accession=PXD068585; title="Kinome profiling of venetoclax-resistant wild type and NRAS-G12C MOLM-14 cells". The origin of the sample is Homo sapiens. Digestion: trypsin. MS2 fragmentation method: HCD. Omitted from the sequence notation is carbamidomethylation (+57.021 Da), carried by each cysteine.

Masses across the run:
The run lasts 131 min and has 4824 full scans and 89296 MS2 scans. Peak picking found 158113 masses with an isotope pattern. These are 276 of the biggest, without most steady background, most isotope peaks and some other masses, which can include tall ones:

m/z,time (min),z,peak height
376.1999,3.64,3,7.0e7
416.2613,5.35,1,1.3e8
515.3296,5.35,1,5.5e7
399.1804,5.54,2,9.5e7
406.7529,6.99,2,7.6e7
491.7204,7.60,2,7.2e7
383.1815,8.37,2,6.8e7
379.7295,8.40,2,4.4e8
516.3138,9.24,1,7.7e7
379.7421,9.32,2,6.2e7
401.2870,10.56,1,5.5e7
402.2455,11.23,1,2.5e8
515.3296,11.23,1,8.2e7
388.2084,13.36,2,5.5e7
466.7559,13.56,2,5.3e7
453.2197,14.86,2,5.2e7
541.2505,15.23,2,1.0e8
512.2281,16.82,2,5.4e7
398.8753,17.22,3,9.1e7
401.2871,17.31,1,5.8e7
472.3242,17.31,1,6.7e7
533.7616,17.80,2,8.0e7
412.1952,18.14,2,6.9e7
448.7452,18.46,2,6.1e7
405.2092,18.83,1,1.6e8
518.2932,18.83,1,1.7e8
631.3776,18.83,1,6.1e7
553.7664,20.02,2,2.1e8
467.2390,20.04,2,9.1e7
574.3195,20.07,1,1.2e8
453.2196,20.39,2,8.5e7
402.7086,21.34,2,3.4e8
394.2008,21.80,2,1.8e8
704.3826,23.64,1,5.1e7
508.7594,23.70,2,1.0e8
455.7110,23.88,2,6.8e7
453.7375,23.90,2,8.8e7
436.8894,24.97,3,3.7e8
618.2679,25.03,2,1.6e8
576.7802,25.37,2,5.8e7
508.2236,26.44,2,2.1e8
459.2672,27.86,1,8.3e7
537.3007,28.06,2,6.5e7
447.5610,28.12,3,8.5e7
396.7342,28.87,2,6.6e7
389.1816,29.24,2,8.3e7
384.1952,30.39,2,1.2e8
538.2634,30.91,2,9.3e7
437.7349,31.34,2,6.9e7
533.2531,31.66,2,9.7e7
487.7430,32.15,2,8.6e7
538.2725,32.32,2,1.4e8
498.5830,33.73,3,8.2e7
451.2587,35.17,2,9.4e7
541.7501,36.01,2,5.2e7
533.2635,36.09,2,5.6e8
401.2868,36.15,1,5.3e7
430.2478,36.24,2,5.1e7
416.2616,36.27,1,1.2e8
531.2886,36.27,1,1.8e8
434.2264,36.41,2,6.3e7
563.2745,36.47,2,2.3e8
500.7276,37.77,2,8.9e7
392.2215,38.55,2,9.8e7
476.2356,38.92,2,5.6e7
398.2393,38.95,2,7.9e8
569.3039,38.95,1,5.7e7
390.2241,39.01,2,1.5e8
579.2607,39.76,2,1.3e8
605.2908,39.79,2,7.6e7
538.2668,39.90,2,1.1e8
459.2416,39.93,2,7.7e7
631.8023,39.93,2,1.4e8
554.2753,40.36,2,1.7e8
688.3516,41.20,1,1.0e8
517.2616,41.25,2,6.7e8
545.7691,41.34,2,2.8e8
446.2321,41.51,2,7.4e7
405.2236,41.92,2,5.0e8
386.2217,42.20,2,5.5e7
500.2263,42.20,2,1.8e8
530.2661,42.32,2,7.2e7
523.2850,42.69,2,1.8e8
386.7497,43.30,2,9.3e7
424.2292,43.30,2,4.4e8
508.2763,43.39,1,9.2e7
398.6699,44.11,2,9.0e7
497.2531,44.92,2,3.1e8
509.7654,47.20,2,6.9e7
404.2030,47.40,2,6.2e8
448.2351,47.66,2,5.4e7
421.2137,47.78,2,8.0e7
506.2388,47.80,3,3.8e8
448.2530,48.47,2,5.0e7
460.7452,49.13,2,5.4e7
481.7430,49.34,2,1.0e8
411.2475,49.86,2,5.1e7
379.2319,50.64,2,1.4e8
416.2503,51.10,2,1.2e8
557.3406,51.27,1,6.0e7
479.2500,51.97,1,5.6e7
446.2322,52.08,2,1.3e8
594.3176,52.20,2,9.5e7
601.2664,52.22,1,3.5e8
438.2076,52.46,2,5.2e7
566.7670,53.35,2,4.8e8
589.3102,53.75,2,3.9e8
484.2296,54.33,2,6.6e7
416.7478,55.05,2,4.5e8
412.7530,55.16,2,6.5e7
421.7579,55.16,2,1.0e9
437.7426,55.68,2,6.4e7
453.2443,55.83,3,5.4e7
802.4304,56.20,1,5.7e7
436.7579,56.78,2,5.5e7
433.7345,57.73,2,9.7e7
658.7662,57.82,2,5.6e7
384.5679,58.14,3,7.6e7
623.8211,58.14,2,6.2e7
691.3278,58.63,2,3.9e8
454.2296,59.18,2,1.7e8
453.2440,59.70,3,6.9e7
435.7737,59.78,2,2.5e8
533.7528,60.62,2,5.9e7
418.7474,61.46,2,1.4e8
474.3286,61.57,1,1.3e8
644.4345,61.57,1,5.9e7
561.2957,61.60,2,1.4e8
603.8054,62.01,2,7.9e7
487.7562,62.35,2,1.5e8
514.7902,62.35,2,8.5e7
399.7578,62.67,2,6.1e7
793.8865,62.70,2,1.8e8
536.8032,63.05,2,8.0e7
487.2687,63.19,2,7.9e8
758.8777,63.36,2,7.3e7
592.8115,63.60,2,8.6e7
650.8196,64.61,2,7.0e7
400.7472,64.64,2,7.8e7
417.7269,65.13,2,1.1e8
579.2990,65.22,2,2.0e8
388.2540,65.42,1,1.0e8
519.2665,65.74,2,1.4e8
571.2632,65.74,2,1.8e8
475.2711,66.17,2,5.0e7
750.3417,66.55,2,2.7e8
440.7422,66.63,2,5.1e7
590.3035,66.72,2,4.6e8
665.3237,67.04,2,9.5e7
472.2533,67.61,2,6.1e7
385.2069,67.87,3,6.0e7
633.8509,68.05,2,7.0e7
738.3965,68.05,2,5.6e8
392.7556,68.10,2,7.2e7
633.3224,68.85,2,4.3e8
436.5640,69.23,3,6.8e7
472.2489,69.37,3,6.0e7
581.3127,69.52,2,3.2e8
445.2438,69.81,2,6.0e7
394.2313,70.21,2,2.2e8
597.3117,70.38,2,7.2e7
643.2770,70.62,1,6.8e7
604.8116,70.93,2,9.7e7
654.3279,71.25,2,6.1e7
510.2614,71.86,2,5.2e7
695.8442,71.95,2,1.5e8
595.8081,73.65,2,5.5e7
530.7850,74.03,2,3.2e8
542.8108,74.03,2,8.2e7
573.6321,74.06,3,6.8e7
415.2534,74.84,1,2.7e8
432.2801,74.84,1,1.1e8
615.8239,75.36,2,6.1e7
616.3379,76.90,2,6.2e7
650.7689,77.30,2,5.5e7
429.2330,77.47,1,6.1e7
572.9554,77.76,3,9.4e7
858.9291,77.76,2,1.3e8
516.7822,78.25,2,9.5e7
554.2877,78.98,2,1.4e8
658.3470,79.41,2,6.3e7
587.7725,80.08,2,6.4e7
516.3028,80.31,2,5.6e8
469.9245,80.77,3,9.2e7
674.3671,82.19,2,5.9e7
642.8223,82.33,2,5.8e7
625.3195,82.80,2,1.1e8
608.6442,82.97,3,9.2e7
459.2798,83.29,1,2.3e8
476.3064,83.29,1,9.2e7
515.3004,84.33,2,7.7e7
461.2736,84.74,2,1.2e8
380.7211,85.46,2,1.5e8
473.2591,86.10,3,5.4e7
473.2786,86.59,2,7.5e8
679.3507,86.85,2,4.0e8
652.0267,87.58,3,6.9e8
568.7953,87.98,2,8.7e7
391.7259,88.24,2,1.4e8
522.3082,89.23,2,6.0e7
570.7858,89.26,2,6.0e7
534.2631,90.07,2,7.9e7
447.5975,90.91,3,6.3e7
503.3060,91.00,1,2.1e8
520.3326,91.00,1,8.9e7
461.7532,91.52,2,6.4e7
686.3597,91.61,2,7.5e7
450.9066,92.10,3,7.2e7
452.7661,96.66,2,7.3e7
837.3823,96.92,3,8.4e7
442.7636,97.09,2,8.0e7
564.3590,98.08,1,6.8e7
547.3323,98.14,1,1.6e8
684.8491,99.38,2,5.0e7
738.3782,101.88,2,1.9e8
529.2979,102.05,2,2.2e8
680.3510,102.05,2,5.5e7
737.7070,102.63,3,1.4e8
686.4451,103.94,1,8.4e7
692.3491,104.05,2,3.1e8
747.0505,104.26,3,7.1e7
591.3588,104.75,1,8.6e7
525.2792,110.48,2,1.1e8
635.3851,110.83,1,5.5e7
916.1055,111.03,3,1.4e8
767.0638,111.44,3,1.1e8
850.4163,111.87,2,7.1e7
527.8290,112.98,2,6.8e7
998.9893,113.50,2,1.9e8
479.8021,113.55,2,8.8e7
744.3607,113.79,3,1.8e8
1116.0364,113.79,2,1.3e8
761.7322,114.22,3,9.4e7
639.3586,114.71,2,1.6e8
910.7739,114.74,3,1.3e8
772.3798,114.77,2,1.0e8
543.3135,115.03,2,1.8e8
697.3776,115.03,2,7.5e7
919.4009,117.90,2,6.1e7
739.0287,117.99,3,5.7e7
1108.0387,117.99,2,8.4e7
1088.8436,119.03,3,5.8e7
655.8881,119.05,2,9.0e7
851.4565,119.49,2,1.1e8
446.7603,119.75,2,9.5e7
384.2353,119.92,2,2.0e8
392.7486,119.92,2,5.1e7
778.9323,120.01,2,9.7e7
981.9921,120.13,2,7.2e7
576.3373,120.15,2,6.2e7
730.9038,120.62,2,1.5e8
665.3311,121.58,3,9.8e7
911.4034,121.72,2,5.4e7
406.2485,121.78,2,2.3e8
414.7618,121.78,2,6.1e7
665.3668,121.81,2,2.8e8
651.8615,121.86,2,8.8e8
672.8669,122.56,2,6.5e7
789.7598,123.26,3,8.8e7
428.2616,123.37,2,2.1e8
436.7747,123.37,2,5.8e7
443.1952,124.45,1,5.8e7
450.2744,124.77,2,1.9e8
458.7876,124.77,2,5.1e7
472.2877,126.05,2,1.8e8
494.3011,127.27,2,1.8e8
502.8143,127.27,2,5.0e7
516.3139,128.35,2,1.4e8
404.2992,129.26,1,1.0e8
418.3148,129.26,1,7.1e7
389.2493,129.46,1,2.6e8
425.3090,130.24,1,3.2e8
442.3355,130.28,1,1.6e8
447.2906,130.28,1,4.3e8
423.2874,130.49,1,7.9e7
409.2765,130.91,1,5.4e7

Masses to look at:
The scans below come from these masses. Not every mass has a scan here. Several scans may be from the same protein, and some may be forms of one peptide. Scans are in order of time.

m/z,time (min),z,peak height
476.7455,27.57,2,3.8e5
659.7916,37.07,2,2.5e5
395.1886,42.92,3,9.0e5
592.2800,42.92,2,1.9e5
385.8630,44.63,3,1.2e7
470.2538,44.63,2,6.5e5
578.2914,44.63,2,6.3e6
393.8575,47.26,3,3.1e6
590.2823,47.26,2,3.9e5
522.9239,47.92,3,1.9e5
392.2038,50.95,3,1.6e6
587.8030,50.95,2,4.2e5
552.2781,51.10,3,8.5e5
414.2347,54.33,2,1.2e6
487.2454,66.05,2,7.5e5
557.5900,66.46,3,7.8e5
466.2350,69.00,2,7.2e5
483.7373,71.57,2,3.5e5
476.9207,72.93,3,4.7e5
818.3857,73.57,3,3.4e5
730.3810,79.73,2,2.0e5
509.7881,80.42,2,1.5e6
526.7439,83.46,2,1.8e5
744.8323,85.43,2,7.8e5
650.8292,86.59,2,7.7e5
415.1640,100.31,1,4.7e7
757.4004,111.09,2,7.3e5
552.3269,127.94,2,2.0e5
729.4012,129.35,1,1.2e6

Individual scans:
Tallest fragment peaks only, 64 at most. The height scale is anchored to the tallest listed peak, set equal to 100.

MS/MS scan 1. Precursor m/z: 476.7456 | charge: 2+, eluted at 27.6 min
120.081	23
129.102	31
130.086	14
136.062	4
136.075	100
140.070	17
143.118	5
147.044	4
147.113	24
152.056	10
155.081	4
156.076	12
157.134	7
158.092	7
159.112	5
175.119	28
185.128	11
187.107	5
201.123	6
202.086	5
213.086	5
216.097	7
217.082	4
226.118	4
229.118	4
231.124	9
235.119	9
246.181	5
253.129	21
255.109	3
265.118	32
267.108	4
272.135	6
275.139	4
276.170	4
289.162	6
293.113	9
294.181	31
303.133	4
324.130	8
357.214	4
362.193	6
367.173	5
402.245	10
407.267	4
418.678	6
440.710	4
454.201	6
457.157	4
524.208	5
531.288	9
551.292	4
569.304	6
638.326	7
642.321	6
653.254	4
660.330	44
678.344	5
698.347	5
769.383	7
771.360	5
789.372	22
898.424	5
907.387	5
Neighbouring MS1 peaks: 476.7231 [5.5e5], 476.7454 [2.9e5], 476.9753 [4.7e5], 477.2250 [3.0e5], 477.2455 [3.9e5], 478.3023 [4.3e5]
Peptide call: VSQSALNPH
P(correct): 0.90
Source protein: Mitogen-activated protein kinase kinase kinase 20 (MAP3K20, Q9NYL2)
Annotated peaks:
y1: 156.076
a2: 159.112
b2: 187.107
y2-H2O: 235.119
y2: 253.129
y3: 367.173
y5: 551.292
y6: 638.326

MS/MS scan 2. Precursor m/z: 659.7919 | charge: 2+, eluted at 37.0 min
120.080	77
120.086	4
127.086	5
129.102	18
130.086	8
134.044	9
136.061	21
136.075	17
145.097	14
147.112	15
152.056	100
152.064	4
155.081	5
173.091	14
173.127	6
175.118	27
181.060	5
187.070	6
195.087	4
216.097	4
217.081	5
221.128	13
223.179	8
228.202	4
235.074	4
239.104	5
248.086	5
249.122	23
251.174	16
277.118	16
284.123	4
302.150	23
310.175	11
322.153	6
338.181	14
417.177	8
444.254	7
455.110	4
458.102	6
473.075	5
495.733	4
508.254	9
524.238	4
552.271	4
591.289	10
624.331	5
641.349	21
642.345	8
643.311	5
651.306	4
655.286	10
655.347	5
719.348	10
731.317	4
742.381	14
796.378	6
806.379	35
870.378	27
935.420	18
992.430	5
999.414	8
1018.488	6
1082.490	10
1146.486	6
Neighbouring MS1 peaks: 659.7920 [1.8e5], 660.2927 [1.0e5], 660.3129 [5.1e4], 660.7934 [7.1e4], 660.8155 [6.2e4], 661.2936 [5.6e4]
Peptide call: ATFESQM[+15.9949]SVM[+15.9949]R
P(correct): 0.99
Source protein: Phosphatidylinositol 4-kinase type 2-beta (PI4K2B, Q8TCG2)
Annotated peaks:
immonium F: 120.080
a2: 145.097
b2-H2O: 155.081
b2: 173.091
y1: 175.118
b3-H2O: 302.150
y2: 322.153
y4-CH4SO: 444.254
y4: 508.254
y5-CH4SO: 591.289
y5: 655.286
y6-CH4SO: 719.348
y7-CH4SO: 806.379
y7: 870.378
y8-CH4SO: 935.420
y8: 999.414
y9-CH4SO: 1082.490
y9: 1146.486

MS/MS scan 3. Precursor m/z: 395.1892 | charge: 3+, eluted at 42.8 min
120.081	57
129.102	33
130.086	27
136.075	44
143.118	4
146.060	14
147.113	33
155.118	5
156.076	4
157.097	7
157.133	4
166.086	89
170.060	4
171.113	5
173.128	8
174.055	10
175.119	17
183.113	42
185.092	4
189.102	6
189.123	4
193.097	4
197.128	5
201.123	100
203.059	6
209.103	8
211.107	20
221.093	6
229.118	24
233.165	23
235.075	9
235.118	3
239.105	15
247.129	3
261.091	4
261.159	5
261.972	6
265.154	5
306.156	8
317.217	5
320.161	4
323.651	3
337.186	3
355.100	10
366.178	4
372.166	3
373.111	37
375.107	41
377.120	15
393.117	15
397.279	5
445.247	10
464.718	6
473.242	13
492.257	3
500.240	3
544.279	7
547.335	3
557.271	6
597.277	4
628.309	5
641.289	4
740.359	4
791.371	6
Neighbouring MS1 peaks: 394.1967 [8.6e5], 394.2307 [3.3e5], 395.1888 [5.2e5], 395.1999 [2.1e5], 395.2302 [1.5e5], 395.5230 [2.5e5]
Peptide call: SPAHYAGYW[+3.9949]K
P(correct): 0.75
Close rivals: something unlisted (confidence 0.25)
Source protein: Enoyl-CoA delta isomerase 1, mitochondrial (ECI1, P42126), if the peptide is right
Annotated peaks:
y1-H2O: 129.102
y1-NH3: 130.086
immonium Y: 136.075
y1: 147.113
a2: 157.097
b2: 185.092
y2-NH3: 320.161
y2: 337.186
y9^3+: 366.178
y7^2+: 464.718
y8^2+: 500.240
y4: 557.271
y5: 628.309
y6: 791.371

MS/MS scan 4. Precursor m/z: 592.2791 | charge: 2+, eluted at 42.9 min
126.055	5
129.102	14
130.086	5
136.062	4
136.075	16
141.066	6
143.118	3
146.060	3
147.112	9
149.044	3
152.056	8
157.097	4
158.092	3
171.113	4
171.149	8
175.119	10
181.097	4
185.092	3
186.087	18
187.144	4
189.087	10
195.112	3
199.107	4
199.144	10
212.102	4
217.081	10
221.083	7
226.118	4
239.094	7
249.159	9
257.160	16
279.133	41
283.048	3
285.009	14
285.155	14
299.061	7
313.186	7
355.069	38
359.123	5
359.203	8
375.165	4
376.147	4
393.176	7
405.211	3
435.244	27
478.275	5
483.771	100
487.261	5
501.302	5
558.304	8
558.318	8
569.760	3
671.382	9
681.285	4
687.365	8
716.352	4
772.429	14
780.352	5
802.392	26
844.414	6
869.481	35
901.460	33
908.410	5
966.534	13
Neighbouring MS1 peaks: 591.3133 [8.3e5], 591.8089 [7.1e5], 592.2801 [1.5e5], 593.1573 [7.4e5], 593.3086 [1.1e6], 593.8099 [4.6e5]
Peptide call: unassigned

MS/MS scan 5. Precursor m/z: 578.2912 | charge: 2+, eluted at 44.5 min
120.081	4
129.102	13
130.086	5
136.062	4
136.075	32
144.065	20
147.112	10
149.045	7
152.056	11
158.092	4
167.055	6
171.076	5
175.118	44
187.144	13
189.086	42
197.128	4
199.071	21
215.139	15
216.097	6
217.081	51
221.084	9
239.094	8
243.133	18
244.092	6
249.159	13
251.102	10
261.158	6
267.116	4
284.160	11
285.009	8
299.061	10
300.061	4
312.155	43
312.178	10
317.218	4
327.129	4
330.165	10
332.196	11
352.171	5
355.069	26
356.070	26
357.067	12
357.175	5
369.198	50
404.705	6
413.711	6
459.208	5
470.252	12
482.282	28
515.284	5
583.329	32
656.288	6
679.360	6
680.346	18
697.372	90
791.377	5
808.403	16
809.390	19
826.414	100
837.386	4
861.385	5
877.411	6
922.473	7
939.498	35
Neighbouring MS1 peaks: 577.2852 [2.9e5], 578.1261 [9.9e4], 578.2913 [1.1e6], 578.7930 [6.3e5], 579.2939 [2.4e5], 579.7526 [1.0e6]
Peptide call: DTLENTIGHR
P(correct): 0.99
Source protein: Enoyl-CoA delta isomerase 1, mitochondrial (ECI1, P42126)
Annotated peaks:
y1-NH3: 158.092
y1: 175.118
TL-CO internal: 187.144
a2: 189.086
TL-H2O internal: 197.128
b2-H2O: 199.071
TL internal: 215.139
NT internal: 216.097
b2: 217.081
LE internal: 243.133
EN internal: 244.092
b3-H2O: 312.155
y2: 312.178
b3: 330.165
y3-NH3: 352.171
LEN internal: 357.175
y3: 369.198
y7-H2O^2+: 404.705
y7^2+: 413.711
b4: 459.208
y8^2+: 470.252
y4: 482.282
y5: 583.329
b6-H2O: 656.288
y6-H2O: 679.360
y6-NH3: 680.346
y6: 697.372
y7-H2O: 808.403
y7-NH3: 809.390
y7: 826.414
y8-NH3: 922.473
y8: 939.498

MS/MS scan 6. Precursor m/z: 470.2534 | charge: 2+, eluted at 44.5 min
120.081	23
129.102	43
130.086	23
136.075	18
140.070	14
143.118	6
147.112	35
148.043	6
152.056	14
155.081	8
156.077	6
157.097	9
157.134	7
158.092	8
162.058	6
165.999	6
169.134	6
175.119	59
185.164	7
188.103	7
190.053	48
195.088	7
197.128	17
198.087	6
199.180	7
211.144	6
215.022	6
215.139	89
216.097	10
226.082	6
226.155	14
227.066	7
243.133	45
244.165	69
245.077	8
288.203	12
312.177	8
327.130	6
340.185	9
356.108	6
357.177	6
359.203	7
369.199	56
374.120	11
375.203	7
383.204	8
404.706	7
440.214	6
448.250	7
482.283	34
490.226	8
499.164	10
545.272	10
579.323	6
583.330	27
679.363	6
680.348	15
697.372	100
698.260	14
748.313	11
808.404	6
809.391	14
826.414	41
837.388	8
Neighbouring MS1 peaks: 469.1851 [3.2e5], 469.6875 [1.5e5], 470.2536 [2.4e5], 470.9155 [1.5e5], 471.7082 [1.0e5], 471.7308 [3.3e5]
Compared with scan 5, the neutral mass is about 216.08 Da lighter. The two peak together, so the shorter may have broken off the longer in the ion source. Shared peaks include that scan's y1, y2, y3, y4, y5, y6 and y7. Shifted by that mass: that scan's b4 to 243.133 (b2 here).
Peptide call: LENTIGHR
P(correct): 0.99
Source protein: Enoyl-CoA delta isomerase 1, mitochondrial (ECI1, P42126)
Annotated peaks:
y1-NH3: 158.092
y1: 175.119
NT-CO internal: 188.103
GH internal: 195.088
NT-H2O internal: 198.087
a2: 215.139
NT internal: 216.097
b2: 243.133
y2: 312.177
y6-H2O^2+: 340.185
b3: 357.177
y3: 369.199
y7-H2O^2+: 404.706
b4-H2O: 440.214
y4: 482.283
y5: 583.330
y6-H2O: 679.363
y6-NH3: 680.348
y6: 697.372
y7-H2O: 808.404
y7-NH3: 809.391
y7: 826.414

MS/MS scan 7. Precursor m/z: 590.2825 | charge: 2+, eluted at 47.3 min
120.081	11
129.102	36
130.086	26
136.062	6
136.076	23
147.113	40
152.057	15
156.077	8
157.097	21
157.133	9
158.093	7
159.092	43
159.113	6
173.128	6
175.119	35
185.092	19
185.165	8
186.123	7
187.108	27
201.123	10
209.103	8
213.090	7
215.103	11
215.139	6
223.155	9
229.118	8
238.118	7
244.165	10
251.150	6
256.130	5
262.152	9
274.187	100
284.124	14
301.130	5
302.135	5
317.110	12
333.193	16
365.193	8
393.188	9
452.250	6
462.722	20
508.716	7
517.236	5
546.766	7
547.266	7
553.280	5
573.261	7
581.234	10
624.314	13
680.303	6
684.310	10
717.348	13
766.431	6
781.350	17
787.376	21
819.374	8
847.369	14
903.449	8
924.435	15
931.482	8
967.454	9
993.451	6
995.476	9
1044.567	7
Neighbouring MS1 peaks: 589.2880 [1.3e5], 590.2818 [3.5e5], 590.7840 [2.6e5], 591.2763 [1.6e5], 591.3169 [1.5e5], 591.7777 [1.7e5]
Peptide call: SPAHYAGYWK
P(correct): 0.99
Source protein: Enoyl-CoA delta isomerase 1, mitochondrial (ECI1, P42126)
Annotated peaks:
y1-H2O: 129.102
y1-NH3: 130.086
immonium Y: 136.076
y1: 147.113
a2: 157.097
immonium W: 159.092
b2: 185.092
b3-H2O: 238.118
b3: 256.130
y2: 333.193
a4: 365.193
b4: 393.188
y7^2+: 462.722
y9^2+: 546.766
y9^2+ isotope: 547.266
y4: 553.280
y5: 624.314
b7: 684.310
y6: 787.376
a8: 819.374
b8: 847.369
y7: 924.435
y8: 995.476

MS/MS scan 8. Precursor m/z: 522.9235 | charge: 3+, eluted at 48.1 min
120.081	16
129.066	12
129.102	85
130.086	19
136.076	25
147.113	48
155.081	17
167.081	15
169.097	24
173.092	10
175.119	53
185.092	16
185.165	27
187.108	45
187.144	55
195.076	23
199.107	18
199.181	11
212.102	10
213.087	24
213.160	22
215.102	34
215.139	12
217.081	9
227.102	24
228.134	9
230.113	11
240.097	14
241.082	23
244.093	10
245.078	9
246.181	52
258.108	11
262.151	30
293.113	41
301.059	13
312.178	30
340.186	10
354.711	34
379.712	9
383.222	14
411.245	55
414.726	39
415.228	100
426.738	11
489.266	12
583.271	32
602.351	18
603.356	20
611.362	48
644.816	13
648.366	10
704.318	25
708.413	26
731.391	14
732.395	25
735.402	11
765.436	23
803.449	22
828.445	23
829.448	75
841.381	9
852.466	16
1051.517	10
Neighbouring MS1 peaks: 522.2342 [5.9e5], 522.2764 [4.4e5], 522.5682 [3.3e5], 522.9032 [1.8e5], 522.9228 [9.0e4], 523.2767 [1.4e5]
Peptide call: TIPGM[+15.9949]PLHPETDSR
P(correct): 0.60
Close rivals: something unlisted (confidence 0.40)
Source protein: Mitogen-activated protein kinase kinase kinase 20 (MAP3K20, Q9NYL2), if the peptide is right
Annotated peaks:
y1: 175.119
a2: 187.144
b2: 215.139
y2: 262.151
y6: 704.318
y7: 841.381
y9: 1051.517

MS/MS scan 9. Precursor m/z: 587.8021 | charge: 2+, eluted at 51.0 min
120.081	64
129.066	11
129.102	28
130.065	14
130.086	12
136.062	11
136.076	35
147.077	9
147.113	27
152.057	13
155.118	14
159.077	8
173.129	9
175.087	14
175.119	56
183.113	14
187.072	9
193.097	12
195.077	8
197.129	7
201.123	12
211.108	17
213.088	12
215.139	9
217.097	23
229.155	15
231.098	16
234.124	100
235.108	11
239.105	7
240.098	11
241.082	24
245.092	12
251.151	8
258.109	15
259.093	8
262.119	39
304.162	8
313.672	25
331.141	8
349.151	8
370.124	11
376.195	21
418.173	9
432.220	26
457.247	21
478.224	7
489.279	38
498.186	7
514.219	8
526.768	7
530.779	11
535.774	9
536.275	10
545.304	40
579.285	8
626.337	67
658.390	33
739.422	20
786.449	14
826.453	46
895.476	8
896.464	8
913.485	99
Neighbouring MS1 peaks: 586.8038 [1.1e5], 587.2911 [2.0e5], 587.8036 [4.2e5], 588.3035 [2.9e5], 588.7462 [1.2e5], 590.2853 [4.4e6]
Peptide call: NFSSLHLNSR
P(correct): 0.99
Source protein: Mitogen-activated protein kinase kinase kinase 20 (MAP3K20, Q9NYL2)
Annotated peaks:
immonium F: 120.081
SL-CO internal: 173.129
y1: 175.119
SL-H2O internal: 183.113
SL internal: 201.123
FS-H2O internal: 217.097
a2: 234.124
FS internal: 235.108
b2-NH3: 245.092
LH internal: 251.151
b2: 262.119
y5^2+: 313.672
b3-H2O: 331.141
b3: 349.151
y3: 376.195
b4-H2O: 418.173
y8^2+: 457.247
y4: 489.279
y9^2+: 530.779
precursor-NH3^2+: 579.285
y5: 626.337
y6: 739.422
y7: 826.453
y8-H2O: 895.476
y8-NH3: 896.464
y8: 913.485

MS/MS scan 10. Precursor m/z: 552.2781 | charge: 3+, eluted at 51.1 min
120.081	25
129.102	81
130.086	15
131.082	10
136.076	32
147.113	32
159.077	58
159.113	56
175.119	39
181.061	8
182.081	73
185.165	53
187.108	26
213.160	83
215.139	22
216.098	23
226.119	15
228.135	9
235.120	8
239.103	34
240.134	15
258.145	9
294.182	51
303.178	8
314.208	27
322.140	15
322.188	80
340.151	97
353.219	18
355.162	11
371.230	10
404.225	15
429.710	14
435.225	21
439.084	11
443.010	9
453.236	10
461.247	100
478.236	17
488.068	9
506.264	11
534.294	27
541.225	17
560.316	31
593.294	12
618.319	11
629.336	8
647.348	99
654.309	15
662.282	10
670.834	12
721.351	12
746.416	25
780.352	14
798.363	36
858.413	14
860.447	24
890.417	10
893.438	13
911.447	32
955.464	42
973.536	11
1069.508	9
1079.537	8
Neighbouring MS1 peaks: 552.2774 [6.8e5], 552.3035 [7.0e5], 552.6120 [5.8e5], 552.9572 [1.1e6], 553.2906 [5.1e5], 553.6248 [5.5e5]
Relative to scan 1, the neutral mass is about 702.34 Da heavier. Recurring here: that scan's b2. Shifted by that mass: scan 1's y1 to 858.413 (y7 here), y2 to 955.464 (y8 here), y3 to 1069.508 (y9 here).
Peptide call: VSQSALNPHQSPDFK
P(correct): 0.99
Source protein: Mitogen-activated protein kinase kinase kinase 20 (MAP3K20, Q9NYL2)
Annotated peaks:
immonium F: 120.081
y1-H2O: 129.102
y1-NH3: 130.086
y1: 147.113
a2: 159.113
b2: 187.108
y2: 294.182
y7^2+: 429.710
y8^2+: 478.236
y4: 506.264
y5: 593.294
y12^2+: 670.834
y6: 721.351
y7: 858.413
y8: 955.464
y9: 1069.508

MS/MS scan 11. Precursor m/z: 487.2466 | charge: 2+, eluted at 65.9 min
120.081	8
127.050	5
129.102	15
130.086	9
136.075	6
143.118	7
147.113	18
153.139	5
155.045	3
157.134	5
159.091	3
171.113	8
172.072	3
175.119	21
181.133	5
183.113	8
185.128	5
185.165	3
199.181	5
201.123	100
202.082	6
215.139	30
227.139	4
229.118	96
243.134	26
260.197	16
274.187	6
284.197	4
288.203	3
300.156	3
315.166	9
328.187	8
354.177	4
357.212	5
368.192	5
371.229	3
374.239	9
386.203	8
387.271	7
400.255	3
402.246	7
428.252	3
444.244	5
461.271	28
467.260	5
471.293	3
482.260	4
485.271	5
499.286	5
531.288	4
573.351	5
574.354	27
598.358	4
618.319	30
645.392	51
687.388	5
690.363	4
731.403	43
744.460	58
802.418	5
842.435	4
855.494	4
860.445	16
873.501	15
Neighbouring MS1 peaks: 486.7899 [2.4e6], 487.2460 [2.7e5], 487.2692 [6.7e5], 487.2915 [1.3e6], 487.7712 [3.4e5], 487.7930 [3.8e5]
Peptide call: GNDNWLVR
P(correct): 0.90
Source protein: Phosphatidylinositol 4-kinase type 2-beta (PI4K2B, Q8TCG2)
Annotated peaks:
b2-NH3: 155.045
immonium W: 159.091
b2: 172.072
y1: 175.119
y2: 274.187
y3: 387.271
y4: 573.351
y5: 687.388
y6: 802.418
Likely co-fragmented peptide: VEVALSNIK (2+, m/z 486.79): y1 147.113, b2 229.118, y2 260.197, b3 328.187, y3 374.239, y4 461.271, y5 574.354, y6 645.392, y7 744.460, y8 873.501

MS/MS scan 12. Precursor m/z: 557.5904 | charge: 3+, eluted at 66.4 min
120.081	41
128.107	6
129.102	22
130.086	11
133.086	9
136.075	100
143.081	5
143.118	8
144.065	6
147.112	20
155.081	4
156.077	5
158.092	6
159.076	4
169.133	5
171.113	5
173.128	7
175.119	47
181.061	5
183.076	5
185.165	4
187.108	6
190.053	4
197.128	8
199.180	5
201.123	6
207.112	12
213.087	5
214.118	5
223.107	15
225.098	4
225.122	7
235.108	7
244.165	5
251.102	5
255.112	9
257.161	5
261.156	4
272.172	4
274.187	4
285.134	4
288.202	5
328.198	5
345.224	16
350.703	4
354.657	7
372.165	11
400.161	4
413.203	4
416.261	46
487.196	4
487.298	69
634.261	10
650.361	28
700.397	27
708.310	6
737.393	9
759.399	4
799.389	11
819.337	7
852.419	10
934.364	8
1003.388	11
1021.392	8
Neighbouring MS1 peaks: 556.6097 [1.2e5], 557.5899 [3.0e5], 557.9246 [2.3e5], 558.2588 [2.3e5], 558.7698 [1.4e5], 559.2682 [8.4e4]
Peptide call: FSHFDGQDSYAAAVR
P(correct): 0.99
Source protein: Mitogen-activated protein kinase kinase kinase 20 (MAP3K20, Q9NYL2)
Annotated peaks:
immonium F: 120.081
immonium Y: 136.075
AA internal: 143.081
AV-CO internal: 143.118
y1-NH3: 158.092
AV internal: 171.113
y1: 175.119
a2: 207.112
AAA internal: 214.118
SY-CO internal: 223.107
SH internal: 225.098
b2: 235.108
SY internal: 251.102
y2-NH3: 257.161
y2: 274.187
HF internal: 285.134
y3-NH3: 328.198
y3: 345.224
b3: 372.165
HFD internal: 400.161
y4: 416.261
SHFD internal: 487.196
y5: 487.298
b5: 634.261
y6: 650.361
y7: 737.393
b7: 819.337
y8: 852.419
b8: 934.364
b9-H2O: 1003.388
b9: 1021.392

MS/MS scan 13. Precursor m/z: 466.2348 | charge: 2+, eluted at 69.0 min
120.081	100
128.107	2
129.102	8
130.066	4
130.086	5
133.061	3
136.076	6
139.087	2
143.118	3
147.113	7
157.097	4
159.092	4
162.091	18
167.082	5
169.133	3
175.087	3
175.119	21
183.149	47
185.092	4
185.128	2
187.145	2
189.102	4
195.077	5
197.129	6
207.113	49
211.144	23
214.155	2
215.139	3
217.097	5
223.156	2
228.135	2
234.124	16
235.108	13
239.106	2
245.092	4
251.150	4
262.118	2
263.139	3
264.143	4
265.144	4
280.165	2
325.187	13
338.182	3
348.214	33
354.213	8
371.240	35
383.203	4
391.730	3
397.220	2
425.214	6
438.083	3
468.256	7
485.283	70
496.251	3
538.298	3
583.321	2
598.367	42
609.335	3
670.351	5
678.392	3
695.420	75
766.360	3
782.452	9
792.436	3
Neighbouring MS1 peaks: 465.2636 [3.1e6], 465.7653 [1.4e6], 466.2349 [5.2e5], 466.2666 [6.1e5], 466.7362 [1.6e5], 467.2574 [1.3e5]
Peptide call: NFSSLHLN
P(correct): 0.25
Close rivals: something unlisted (confidence 0.75)
Source protein: Mitogen-activated protein kinase kinase kinase 20 (MAP3K20, Q9NYL2), if the peptide is right
Annotated peaks:
immonium F: 120.081
y1: 133.061
y2-H2O: 228.135
a2: 234.124
b2-NH3: 245.092
b2: 262.118
y3: 383.203
y5: 583.321
y6: 670.351

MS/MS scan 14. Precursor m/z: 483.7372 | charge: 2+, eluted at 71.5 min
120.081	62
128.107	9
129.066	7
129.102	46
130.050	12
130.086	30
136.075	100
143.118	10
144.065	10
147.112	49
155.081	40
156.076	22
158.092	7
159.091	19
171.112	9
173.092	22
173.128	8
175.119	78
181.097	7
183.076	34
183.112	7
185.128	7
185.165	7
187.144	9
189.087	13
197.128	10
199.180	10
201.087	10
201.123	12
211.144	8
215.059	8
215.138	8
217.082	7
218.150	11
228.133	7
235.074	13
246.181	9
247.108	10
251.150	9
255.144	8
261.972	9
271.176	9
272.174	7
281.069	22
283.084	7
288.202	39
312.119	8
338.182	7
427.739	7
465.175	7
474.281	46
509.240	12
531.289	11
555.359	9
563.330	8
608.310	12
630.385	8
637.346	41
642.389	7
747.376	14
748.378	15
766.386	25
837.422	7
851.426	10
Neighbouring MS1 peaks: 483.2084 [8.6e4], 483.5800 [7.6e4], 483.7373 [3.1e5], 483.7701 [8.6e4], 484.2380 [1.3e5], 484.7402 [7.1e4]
Peptide call: EAEYWLR
P(correct): 0.99
Source protein: Phosphatidylinositol 4-kinase type 2-beta (PI4K2B, Q8TCG2)
Annotated peaks:
immonium Y: 136.075
y1-NH3: 158.092
immonium W: 159.091
a2: 173.092
y1: 175.119
b2-H2O: 183.076
b2: 201.087
y2-NH3: 271.176
y2: 288.202
b3-H2O: 312.119
y3: 474.281
y4: 637.346
y5-H2O: 748.378
y5: 766.386
y6: 837.422

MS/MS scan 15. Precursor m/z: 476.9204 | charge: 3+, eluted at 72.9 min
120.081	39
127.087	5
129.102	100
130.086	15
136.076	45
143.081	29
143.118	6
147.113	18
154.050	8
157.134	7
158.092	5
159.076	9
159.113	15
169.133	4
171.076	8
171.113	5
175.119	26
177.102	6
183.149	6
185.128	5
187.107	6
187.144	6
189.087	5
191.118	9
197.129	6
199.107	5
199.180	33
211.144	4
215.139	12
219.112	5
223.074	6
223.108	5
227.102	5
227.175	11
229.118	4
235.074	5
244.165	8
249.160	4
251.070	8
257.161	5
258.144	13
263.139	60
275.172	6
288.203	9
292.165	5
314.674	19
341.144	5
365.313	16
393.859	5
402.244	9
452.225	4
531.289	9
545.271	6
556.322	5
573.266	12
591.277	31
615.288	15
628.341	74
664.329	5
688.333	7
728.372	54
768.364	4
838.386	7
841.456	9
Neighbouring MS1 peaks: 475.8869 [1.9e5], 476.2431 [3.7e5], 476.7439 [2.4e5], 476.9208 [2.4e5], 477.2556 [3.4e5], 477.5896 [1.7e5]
Peptide call: KFEADPLPENIR
P(correct): 0.99
Source protein: Phosphatidylinositol 4-kinase type 2-beta (PI4K2B, Q8TCG2)
Annotated peaks:
immonium F: 120.081
y1-NH3: 158.092
y1: 175.119
y2: 288.203
y5^2+: 314.674
PEN internal: 341.144
y3: 402.244
y4: 531.289
b5-H2O: 573.266
b5: 591.277
y5: 628.341
b6: 688.333

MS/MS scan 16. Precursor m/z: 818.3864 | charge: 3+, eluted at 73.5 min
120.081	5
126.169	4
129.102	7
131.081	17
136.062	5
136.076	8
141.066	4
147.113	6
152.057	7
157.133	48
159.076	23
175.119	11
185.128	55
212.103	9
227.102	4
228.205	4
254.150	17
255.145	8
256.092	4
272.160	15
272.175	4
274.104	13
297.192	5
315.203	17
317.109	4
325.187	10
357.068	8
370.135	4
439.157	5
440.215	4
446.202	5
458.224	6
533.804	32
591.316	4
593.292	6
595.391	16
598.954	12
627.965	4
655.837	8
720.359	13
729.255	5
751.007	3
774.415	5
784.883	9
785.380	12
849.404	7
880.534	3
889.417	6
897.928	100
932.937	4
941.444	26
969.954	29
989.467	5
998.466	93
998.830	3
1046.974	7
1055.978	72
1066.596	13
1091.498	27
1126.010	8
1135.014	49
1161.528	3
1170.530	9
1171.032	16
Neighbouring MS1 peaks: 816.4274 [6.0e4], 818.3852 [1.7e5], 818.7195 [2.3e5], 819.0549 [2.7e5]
Peptide call: LASADGGSPEEEEDGEREPLLPR
P(correct): 0.99
Source protein: Phosphatidylinositol 4-kinase type 2-beta (PI4K2B, Q8TCG2)
Annotated peaks:
AS-CO internal: 131.081
AS-H2O internal: 141.066
a2: 157.133
AS internal: 159.076
y1: 175.119
b2: 185.128
PE internal: 227.102
b3-H2O: 254.150
y2-NH3: 255.145
SAD-H2O internal: 256.092
b3: 272.160
y2: 272.175
SAD internal: 274.104
DGGS internal: 317.109
b4-H2O: 325.187
b5-H2O: 440.215
b5: 458.224
y9^2+: 533.804
y10^2+: 591.316
y5: 595.391
y11^2+: 655.837
y12^2+: 720.359
PEEEED internal: 729.255
y13^2+: 784.883
y13^2+ isotope: 785.380
y14^2+: 849.404
y7: 880.534
y15-NH3^2+: 889.417
y15^2+: 897.928
y16-NH3^2+: 932.937
y16^2+: 941.444
y17^2+: 969.954
y18-H2O^2+: 989.467
y18^2+: 998.466
y19-H2O^2+: 1046.974
y19^2+: 1055.978
y9: 1066.596
b21^2+: 1091.498
y21-H2O^2+: 1126.010
y21^2+: 1135.014
y22-H2O^2+: 1161.528
y22^2+: 1170.530
y22^2+ isotope: 1171.032

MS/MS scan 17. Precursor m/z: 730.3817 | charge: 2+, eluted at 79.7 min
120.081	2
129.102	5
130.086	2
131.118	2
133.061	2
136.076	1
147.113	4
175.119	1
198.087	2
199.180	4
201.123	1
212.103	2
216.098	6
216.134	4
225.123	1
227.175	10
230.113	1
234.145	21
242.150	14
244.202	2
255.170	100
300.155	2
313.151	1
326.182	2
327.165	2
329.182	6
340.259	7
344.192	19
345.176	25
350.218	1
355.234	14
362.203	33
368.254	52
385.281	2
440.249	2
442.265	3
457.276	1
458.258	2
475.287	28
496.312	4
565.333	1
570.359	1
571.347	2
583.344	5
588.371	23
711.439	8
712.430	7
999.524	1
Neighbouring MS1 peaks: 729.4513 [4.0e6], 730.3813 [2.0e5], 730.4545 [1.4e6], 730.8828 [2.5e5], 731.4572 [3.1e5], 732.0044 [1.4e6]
Peptide call: LNNQCELLSQLK
P(correct): 0.80
Close rivals: something unlisted (confidence 0.20)
Annotated peaks:
y1-H2O: 129.102
y1-NH3: 130.086
y1: 147.113
y4-H2O: 457.276
y4-NH3: 458.258
y4: 475.287
y5-H2O: 570.359
y5-NH3: 571.347
y5: 588.371

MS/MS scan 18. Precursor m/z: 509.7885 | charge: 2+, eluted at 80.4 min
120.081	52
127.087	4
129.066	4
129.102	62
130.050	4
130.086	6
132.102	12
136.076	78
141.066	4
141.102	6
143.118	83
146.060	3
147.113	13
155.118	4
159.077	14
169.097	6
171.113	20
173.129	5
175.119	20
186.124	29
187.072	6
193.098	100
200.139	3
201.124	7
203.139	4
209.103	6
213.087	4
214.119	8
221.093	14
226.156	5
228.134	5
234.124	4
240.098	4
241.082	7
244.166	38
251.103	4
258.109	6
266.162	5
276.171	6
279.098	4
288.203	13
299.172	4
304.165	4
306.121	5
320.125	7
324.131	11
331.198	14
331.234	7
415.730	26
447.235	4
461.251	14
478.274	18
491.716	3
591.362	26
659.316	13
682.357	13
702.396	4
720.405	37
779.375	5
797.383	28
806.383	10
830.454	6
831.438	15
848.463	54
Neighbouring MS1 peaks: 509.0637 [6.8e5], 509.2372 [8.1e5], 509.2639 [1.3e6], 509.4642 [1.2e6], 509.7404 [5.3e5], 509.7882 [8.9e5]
Peptide call: AVQELW[+3.9949]LR
P(correct): 0.90
Source protein: Enoyl-CoA delta isomerase 1, mitochondrial (ECI1, P42126)
Annotated peaks:
a2: 143.118
b2: 171.113
y1: 175.119
y2: 288.203
b3: 299.172
y6-H2O^2+: 415.730
y3-NH3: 461.251
y3: 478.274
y4: 591.362
y5-H2O: 702.396
y5: 720.405
y6-H2O: 830.454
y6-NH3: 831.438
y6: 848.463

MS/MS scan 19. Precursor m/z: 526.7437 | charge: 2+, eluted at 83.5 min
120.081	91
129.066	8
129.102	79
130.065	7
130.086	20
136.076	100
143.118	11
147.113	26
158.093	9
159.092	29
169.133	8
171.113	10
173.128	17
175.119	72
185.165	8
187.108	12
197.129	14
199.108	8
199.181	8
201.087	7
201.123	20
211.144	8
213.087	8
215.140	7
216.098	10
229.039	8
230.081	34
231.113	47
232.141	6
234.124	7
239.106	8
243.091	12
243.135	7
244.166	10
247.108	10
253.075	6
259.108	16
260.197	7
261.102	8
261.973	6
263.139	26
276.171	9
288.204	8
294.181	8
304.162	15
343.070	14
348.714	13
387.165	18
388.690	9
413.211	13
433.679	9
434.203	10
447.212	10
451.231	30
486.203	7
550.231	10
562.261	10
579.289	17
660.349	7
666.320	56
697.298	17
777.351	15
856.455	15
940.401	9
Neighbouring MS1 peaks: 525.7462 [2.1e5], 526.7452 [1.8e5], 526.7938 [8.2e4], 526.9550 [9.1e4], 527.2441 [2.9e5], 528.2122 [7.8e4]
Peptide call: [-17.0265]-QFQSQFER
P(correct): 0.99
Source protein: Phosphatidylinositol 4-kinase type 2-beta (PI4K2B, Q8TCG2)
Annotated peaks:
immonium F: 120.081
y1-NH3: 158.093
y1: 175.119
a2: 231.113
b2: 259.108
y2: 304.162
b3: 387.165
y6-H2O^2+: 388.690
y3-NH3: 434.203
y3: 451.231
y4-NH3: 562.261
y4: 579.289
y5: 666.320
y6-NH3: 777.351

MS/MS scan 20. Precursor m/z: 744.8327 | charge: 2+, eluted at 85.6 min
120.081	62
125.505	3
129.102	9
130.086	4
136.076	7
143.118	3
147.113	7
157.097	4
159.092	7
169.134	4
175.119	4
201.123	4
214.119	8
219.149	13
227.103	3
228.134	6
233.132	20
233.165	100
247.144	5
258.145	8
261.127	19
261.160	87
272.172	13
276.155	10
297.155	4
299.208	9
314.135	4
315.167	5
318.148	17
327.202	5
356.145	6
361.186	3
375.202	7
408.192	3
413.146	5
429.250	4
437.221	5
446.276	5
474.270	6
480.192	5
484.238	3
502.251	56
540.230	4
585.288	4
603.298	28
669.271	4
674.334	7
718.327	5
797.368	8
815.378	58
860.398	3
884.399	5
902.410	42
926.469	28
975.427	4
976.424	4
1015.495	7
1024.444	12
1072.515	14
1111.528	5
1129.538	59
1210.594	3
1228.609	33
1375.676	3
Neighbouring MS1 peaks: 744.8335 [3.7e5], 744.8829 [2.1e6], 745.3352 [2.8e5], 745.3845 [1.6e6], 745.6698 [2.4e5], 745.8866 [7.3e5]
Peptide call: unknown
Part of the spectrum fits: IFVGGLSPDTPEEK (2+, m/z 744.88): y1 147.113, b2 261.160, y2 276.155, b5 474.270, y4 502.251, y5 603.298, y6 718.327, y7 815.378, y8 902.410, y9 1015.495, y10 1072.515, y11 1129.538, y12 1228.609, y13 1375.676

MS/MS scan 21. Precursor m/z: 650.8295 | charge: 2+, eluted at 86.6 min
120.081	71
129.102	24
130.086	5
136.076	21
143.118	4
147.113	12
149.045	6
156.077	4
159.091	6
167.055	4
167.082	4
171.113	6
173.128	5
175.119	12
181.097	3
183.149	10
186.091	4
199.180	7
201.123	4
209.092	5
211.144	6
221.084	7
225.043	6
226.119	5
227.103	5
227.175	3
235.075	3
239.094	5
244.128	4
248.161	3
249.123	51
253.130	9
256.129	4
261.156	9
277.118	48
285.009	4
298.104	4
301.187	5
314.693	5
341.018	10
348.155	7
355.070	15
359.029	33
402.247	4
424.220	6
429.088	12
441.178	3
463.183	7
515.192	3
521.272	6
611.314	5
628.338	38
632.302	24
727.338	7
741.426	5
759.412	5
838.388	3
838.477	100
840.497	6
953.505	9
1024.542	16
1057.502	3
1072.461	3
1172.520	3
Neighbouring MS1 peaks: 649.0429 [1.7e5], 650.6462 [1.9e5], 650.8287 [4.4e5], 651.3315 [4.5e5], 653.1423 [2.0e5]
Compared with scan 15, this peptide measures about 128.09 Da lighter. Recurring here: scan 15's y1, y3 and y5. Moved by the same mass: that scan's b5 to 463.183 (b4 here).
Peptide call: FEADPLPENIR
P(correct): 0.99
Source protein: Phosphatidylinositol 4-kinase type 2-beta (PI4K2B, Q8TCG2)
Annotated peaks:
immonium F: 120.081
y1: 175.119
PL-CO internal: 183.149
PE-H2O internal: 209.092
PL internal: 211.144
PE internal: 227.103
a2: 249.123
b2: 277.118
b3: 348.155
y3: 402.247
b4: 463.183
y5-NH3: 611.314
y5: 628.338
y6: 741.426
y7: 838.477
y8: 953.505
y9: 1024.542

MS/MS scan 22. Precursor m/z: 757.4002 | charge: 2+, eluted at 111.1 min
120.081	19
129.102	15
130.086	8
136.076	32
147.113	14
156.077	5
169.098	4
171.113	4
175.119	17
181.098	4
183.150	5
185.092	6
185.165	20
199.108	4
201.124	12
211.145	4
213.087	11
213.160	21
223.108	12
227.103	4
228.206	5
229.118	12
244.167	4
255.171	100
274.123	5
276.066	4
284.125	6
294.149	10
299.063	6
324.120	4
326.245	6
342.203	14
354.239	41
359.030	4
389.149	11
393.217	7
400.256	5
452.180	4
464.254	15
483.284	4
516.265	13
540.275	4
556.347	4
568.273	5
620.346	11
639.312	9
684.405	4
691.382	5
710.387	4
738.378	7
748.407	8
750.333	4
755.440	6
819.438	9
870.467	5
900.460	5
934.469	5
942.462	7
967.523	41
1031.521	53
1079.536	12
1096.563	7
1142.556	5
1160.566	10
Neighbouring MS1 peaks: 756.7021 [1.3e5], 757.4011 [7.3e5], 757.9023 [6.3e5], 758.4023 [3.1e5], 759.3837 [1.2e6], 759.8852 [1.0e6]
Peptide call: [+42.0106]-VLVEPDAGAGVAVM[+15.9949]K
P(correct): 0.85
Close rivals: something unlisted (confidence 0.15)
Source protein: Enoyl-CoA delta isomerase 1, mitochondrial (ECI1, P42126)
Annotated peaks:
y1-H2O: 129.102
y1-NH3: 130.086
y1: 147.113
VA internal: 171.113
PD-CO internal: 185.092
LV-CO internal: 185.165
EP-CO internal: 199.108
VE-CO internal: 201.124
PD internal: 213.087
LV internal: 213.160
EP internal: 227.103
VE internal: 229.118
b2: 255.171
PDA internal: 284.125
y2: 294.149
a3: 326.245
LVE internal: 342.203
b3: 354.239
y3: 393.217
y4-CH4SO: 400.256
y4: 464.254
b4: 483.284
y11^2+: 516.265
y6-CH4SO: 556.347
y6: 620.346
y8-CH4SO: 684.405
y7: 691.382
y8: 748.407
y9-CH4SO: 755.440
y9: 819.438
y10-CH4SO: 870.467
y10: 934.469
y11-CH4SO: 967.523
y11: 1031.521
y12-CH4SO: 1096.563
y12-H2O: 1142.556
y12: 1160.566

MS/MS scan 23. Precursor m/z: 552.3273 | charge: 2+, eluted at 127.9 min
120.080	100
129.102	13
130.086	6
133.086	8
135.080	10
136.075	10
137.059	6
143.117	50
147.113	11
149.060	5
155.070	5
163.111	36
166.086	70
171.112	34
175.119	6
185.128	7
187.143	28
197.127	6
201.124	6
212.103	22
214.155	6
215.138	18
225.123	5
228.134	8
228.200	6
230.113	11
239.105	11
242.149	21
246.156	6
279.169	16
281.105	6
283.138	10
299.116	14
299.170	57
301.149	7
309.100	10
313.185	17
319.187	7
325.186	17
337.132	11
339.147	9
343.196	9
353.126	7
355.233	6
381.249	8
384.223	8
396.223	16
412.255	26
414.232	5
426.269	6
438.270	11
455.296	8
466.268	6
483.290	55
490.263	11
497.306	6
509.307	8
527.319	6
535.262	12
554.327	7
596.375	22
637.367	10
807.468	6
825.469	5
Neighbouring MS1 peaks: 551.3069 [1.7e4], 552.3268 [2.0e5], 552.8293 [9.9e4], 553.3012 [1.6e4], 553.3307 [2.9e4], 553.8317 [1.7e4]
Peptide call: AVQLAIQTLF
P(correct): 0.99
Source protein: Mitogen-activated protein kinase kinase kinase 20 (MAP3K20, Q9NYL2)
Annotated peaks:
immonium F: 120.080
a2: 143.117
y1: 166.086
b2: 171.112
LA internal: 185.128
TL-CO internal: 187.143
TL-H2O internal: 197.127
QT-H2O internal: 212.103
QL-CO internal: 214.155
TL internal: 215.138
VQ internal: 228.134
QT internal: 230.113
QL internal: 242.149
y2: 279.169
b3: 299.170
QLA internal: 313.185
IQT-H2O internal: 325.186
IQT internal: 343.196
b4: 412.255
AIQT internal: 414.232
QLAI internal: 426.269
a5: 455.296
b5-NH3: 466.268
b5: 483.290
y4-H2O: 490.263
b6: 596.375
b8-H2O: 807.468

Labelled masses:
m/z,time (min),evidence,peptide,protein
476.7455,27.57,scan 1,VSQSALNPH,MAP3K20
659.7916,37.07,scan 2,ATFESQM[+15.9949]SVM[+15.9949]R,PI4K2B
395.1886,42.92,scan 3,SPAHYAGYW[+3.9949]K (uncertain),"ECI1, if the peptide is right"
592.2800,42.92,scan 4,unknown,-
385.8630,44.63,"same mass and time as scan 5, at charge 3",DTLENTIGHR,ECI1
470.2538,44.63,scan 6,LENTIGHR,ECI1
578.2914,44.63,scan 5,DTLENTIGHR,ECI1
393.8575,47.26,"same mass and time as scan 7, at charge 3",SPAHYAGYWK,ECI1
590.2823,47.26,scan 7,SPAHYAGYWK,ECI1
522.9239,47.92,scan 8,TIPGM[+15.9949]PLHPETDSR (uncertain),"MAP3K20, if the peptide is right"
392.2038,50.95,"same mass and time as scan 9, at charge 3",NFSSLHLNSR,MAP3K20
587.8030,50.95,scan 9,NFSSLHLNSR,MAP3K20
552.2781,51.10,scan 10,VSQSALNPHQSPDFK,MAP3K20
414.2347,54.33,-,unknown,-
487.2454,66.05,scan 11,GNDNWLVR,PI4K2B
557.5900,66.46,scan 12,FSHFDGQDSYAAAVR,MAP3K20
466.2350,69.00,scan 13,NFSSLHLN (only a guess),"MAP3K20, if the peptide is right"
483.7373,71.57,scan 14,EAEYWLR,PI4K2B
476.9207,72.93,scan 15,KFEADPLPENIR,PI4K2B
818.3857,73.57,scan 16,LASADGGSPEEEEDGEREPLLPR,PI4K2B
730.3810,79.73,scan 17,LNNQCELLSQLK (uncertain),-
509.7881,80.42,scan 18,AVQELW[+3.9949]LR,ECI1
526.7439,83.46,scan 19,[-17.0265]-QFQSQFER,PI4K2B
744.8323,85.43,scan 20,unknown,-
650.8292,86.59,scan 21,FEADPLPENIR,PI4K2B
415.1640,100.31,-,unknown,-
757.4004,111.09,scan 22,[+42.0106]-VLVEPDAGAGVAVM[+15.9949]K,ECI1
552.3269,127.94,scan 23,AVQLAIQTLF,MAP3K20
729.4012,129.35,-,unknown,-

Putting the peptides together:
- Scans 1, 9, 10, 12 and 23: 5 peptides of Mitogen-activated protein kinase kinase kinase 20 (MAP3K20, Q9NYL2). These scans cover residues 545-554, 602-616, 646-655 and 717-731 of its 800 residues. Scans 8 and 13 may belong here too.
- Scans 2, 11, 14, 15, 16, 19 and 21: 7 peptides of Phosphatidylinositol 4-kinase type 2-beta (PI4K2B, Q8TCG2). These scans cover residues 10-32, 265-283, 285-292, 306-313 and 412-422 of its 481 residues.
- Scans 5, 6, 7, 18 and 22: 5 peptides of Enoyl-CoA delta isomerase 1, mitochondrial (ECI1, P42126). These scans cover residues 47-61, 117-134 and 191-200 of its 302 residues. Scan 3 may belong here too.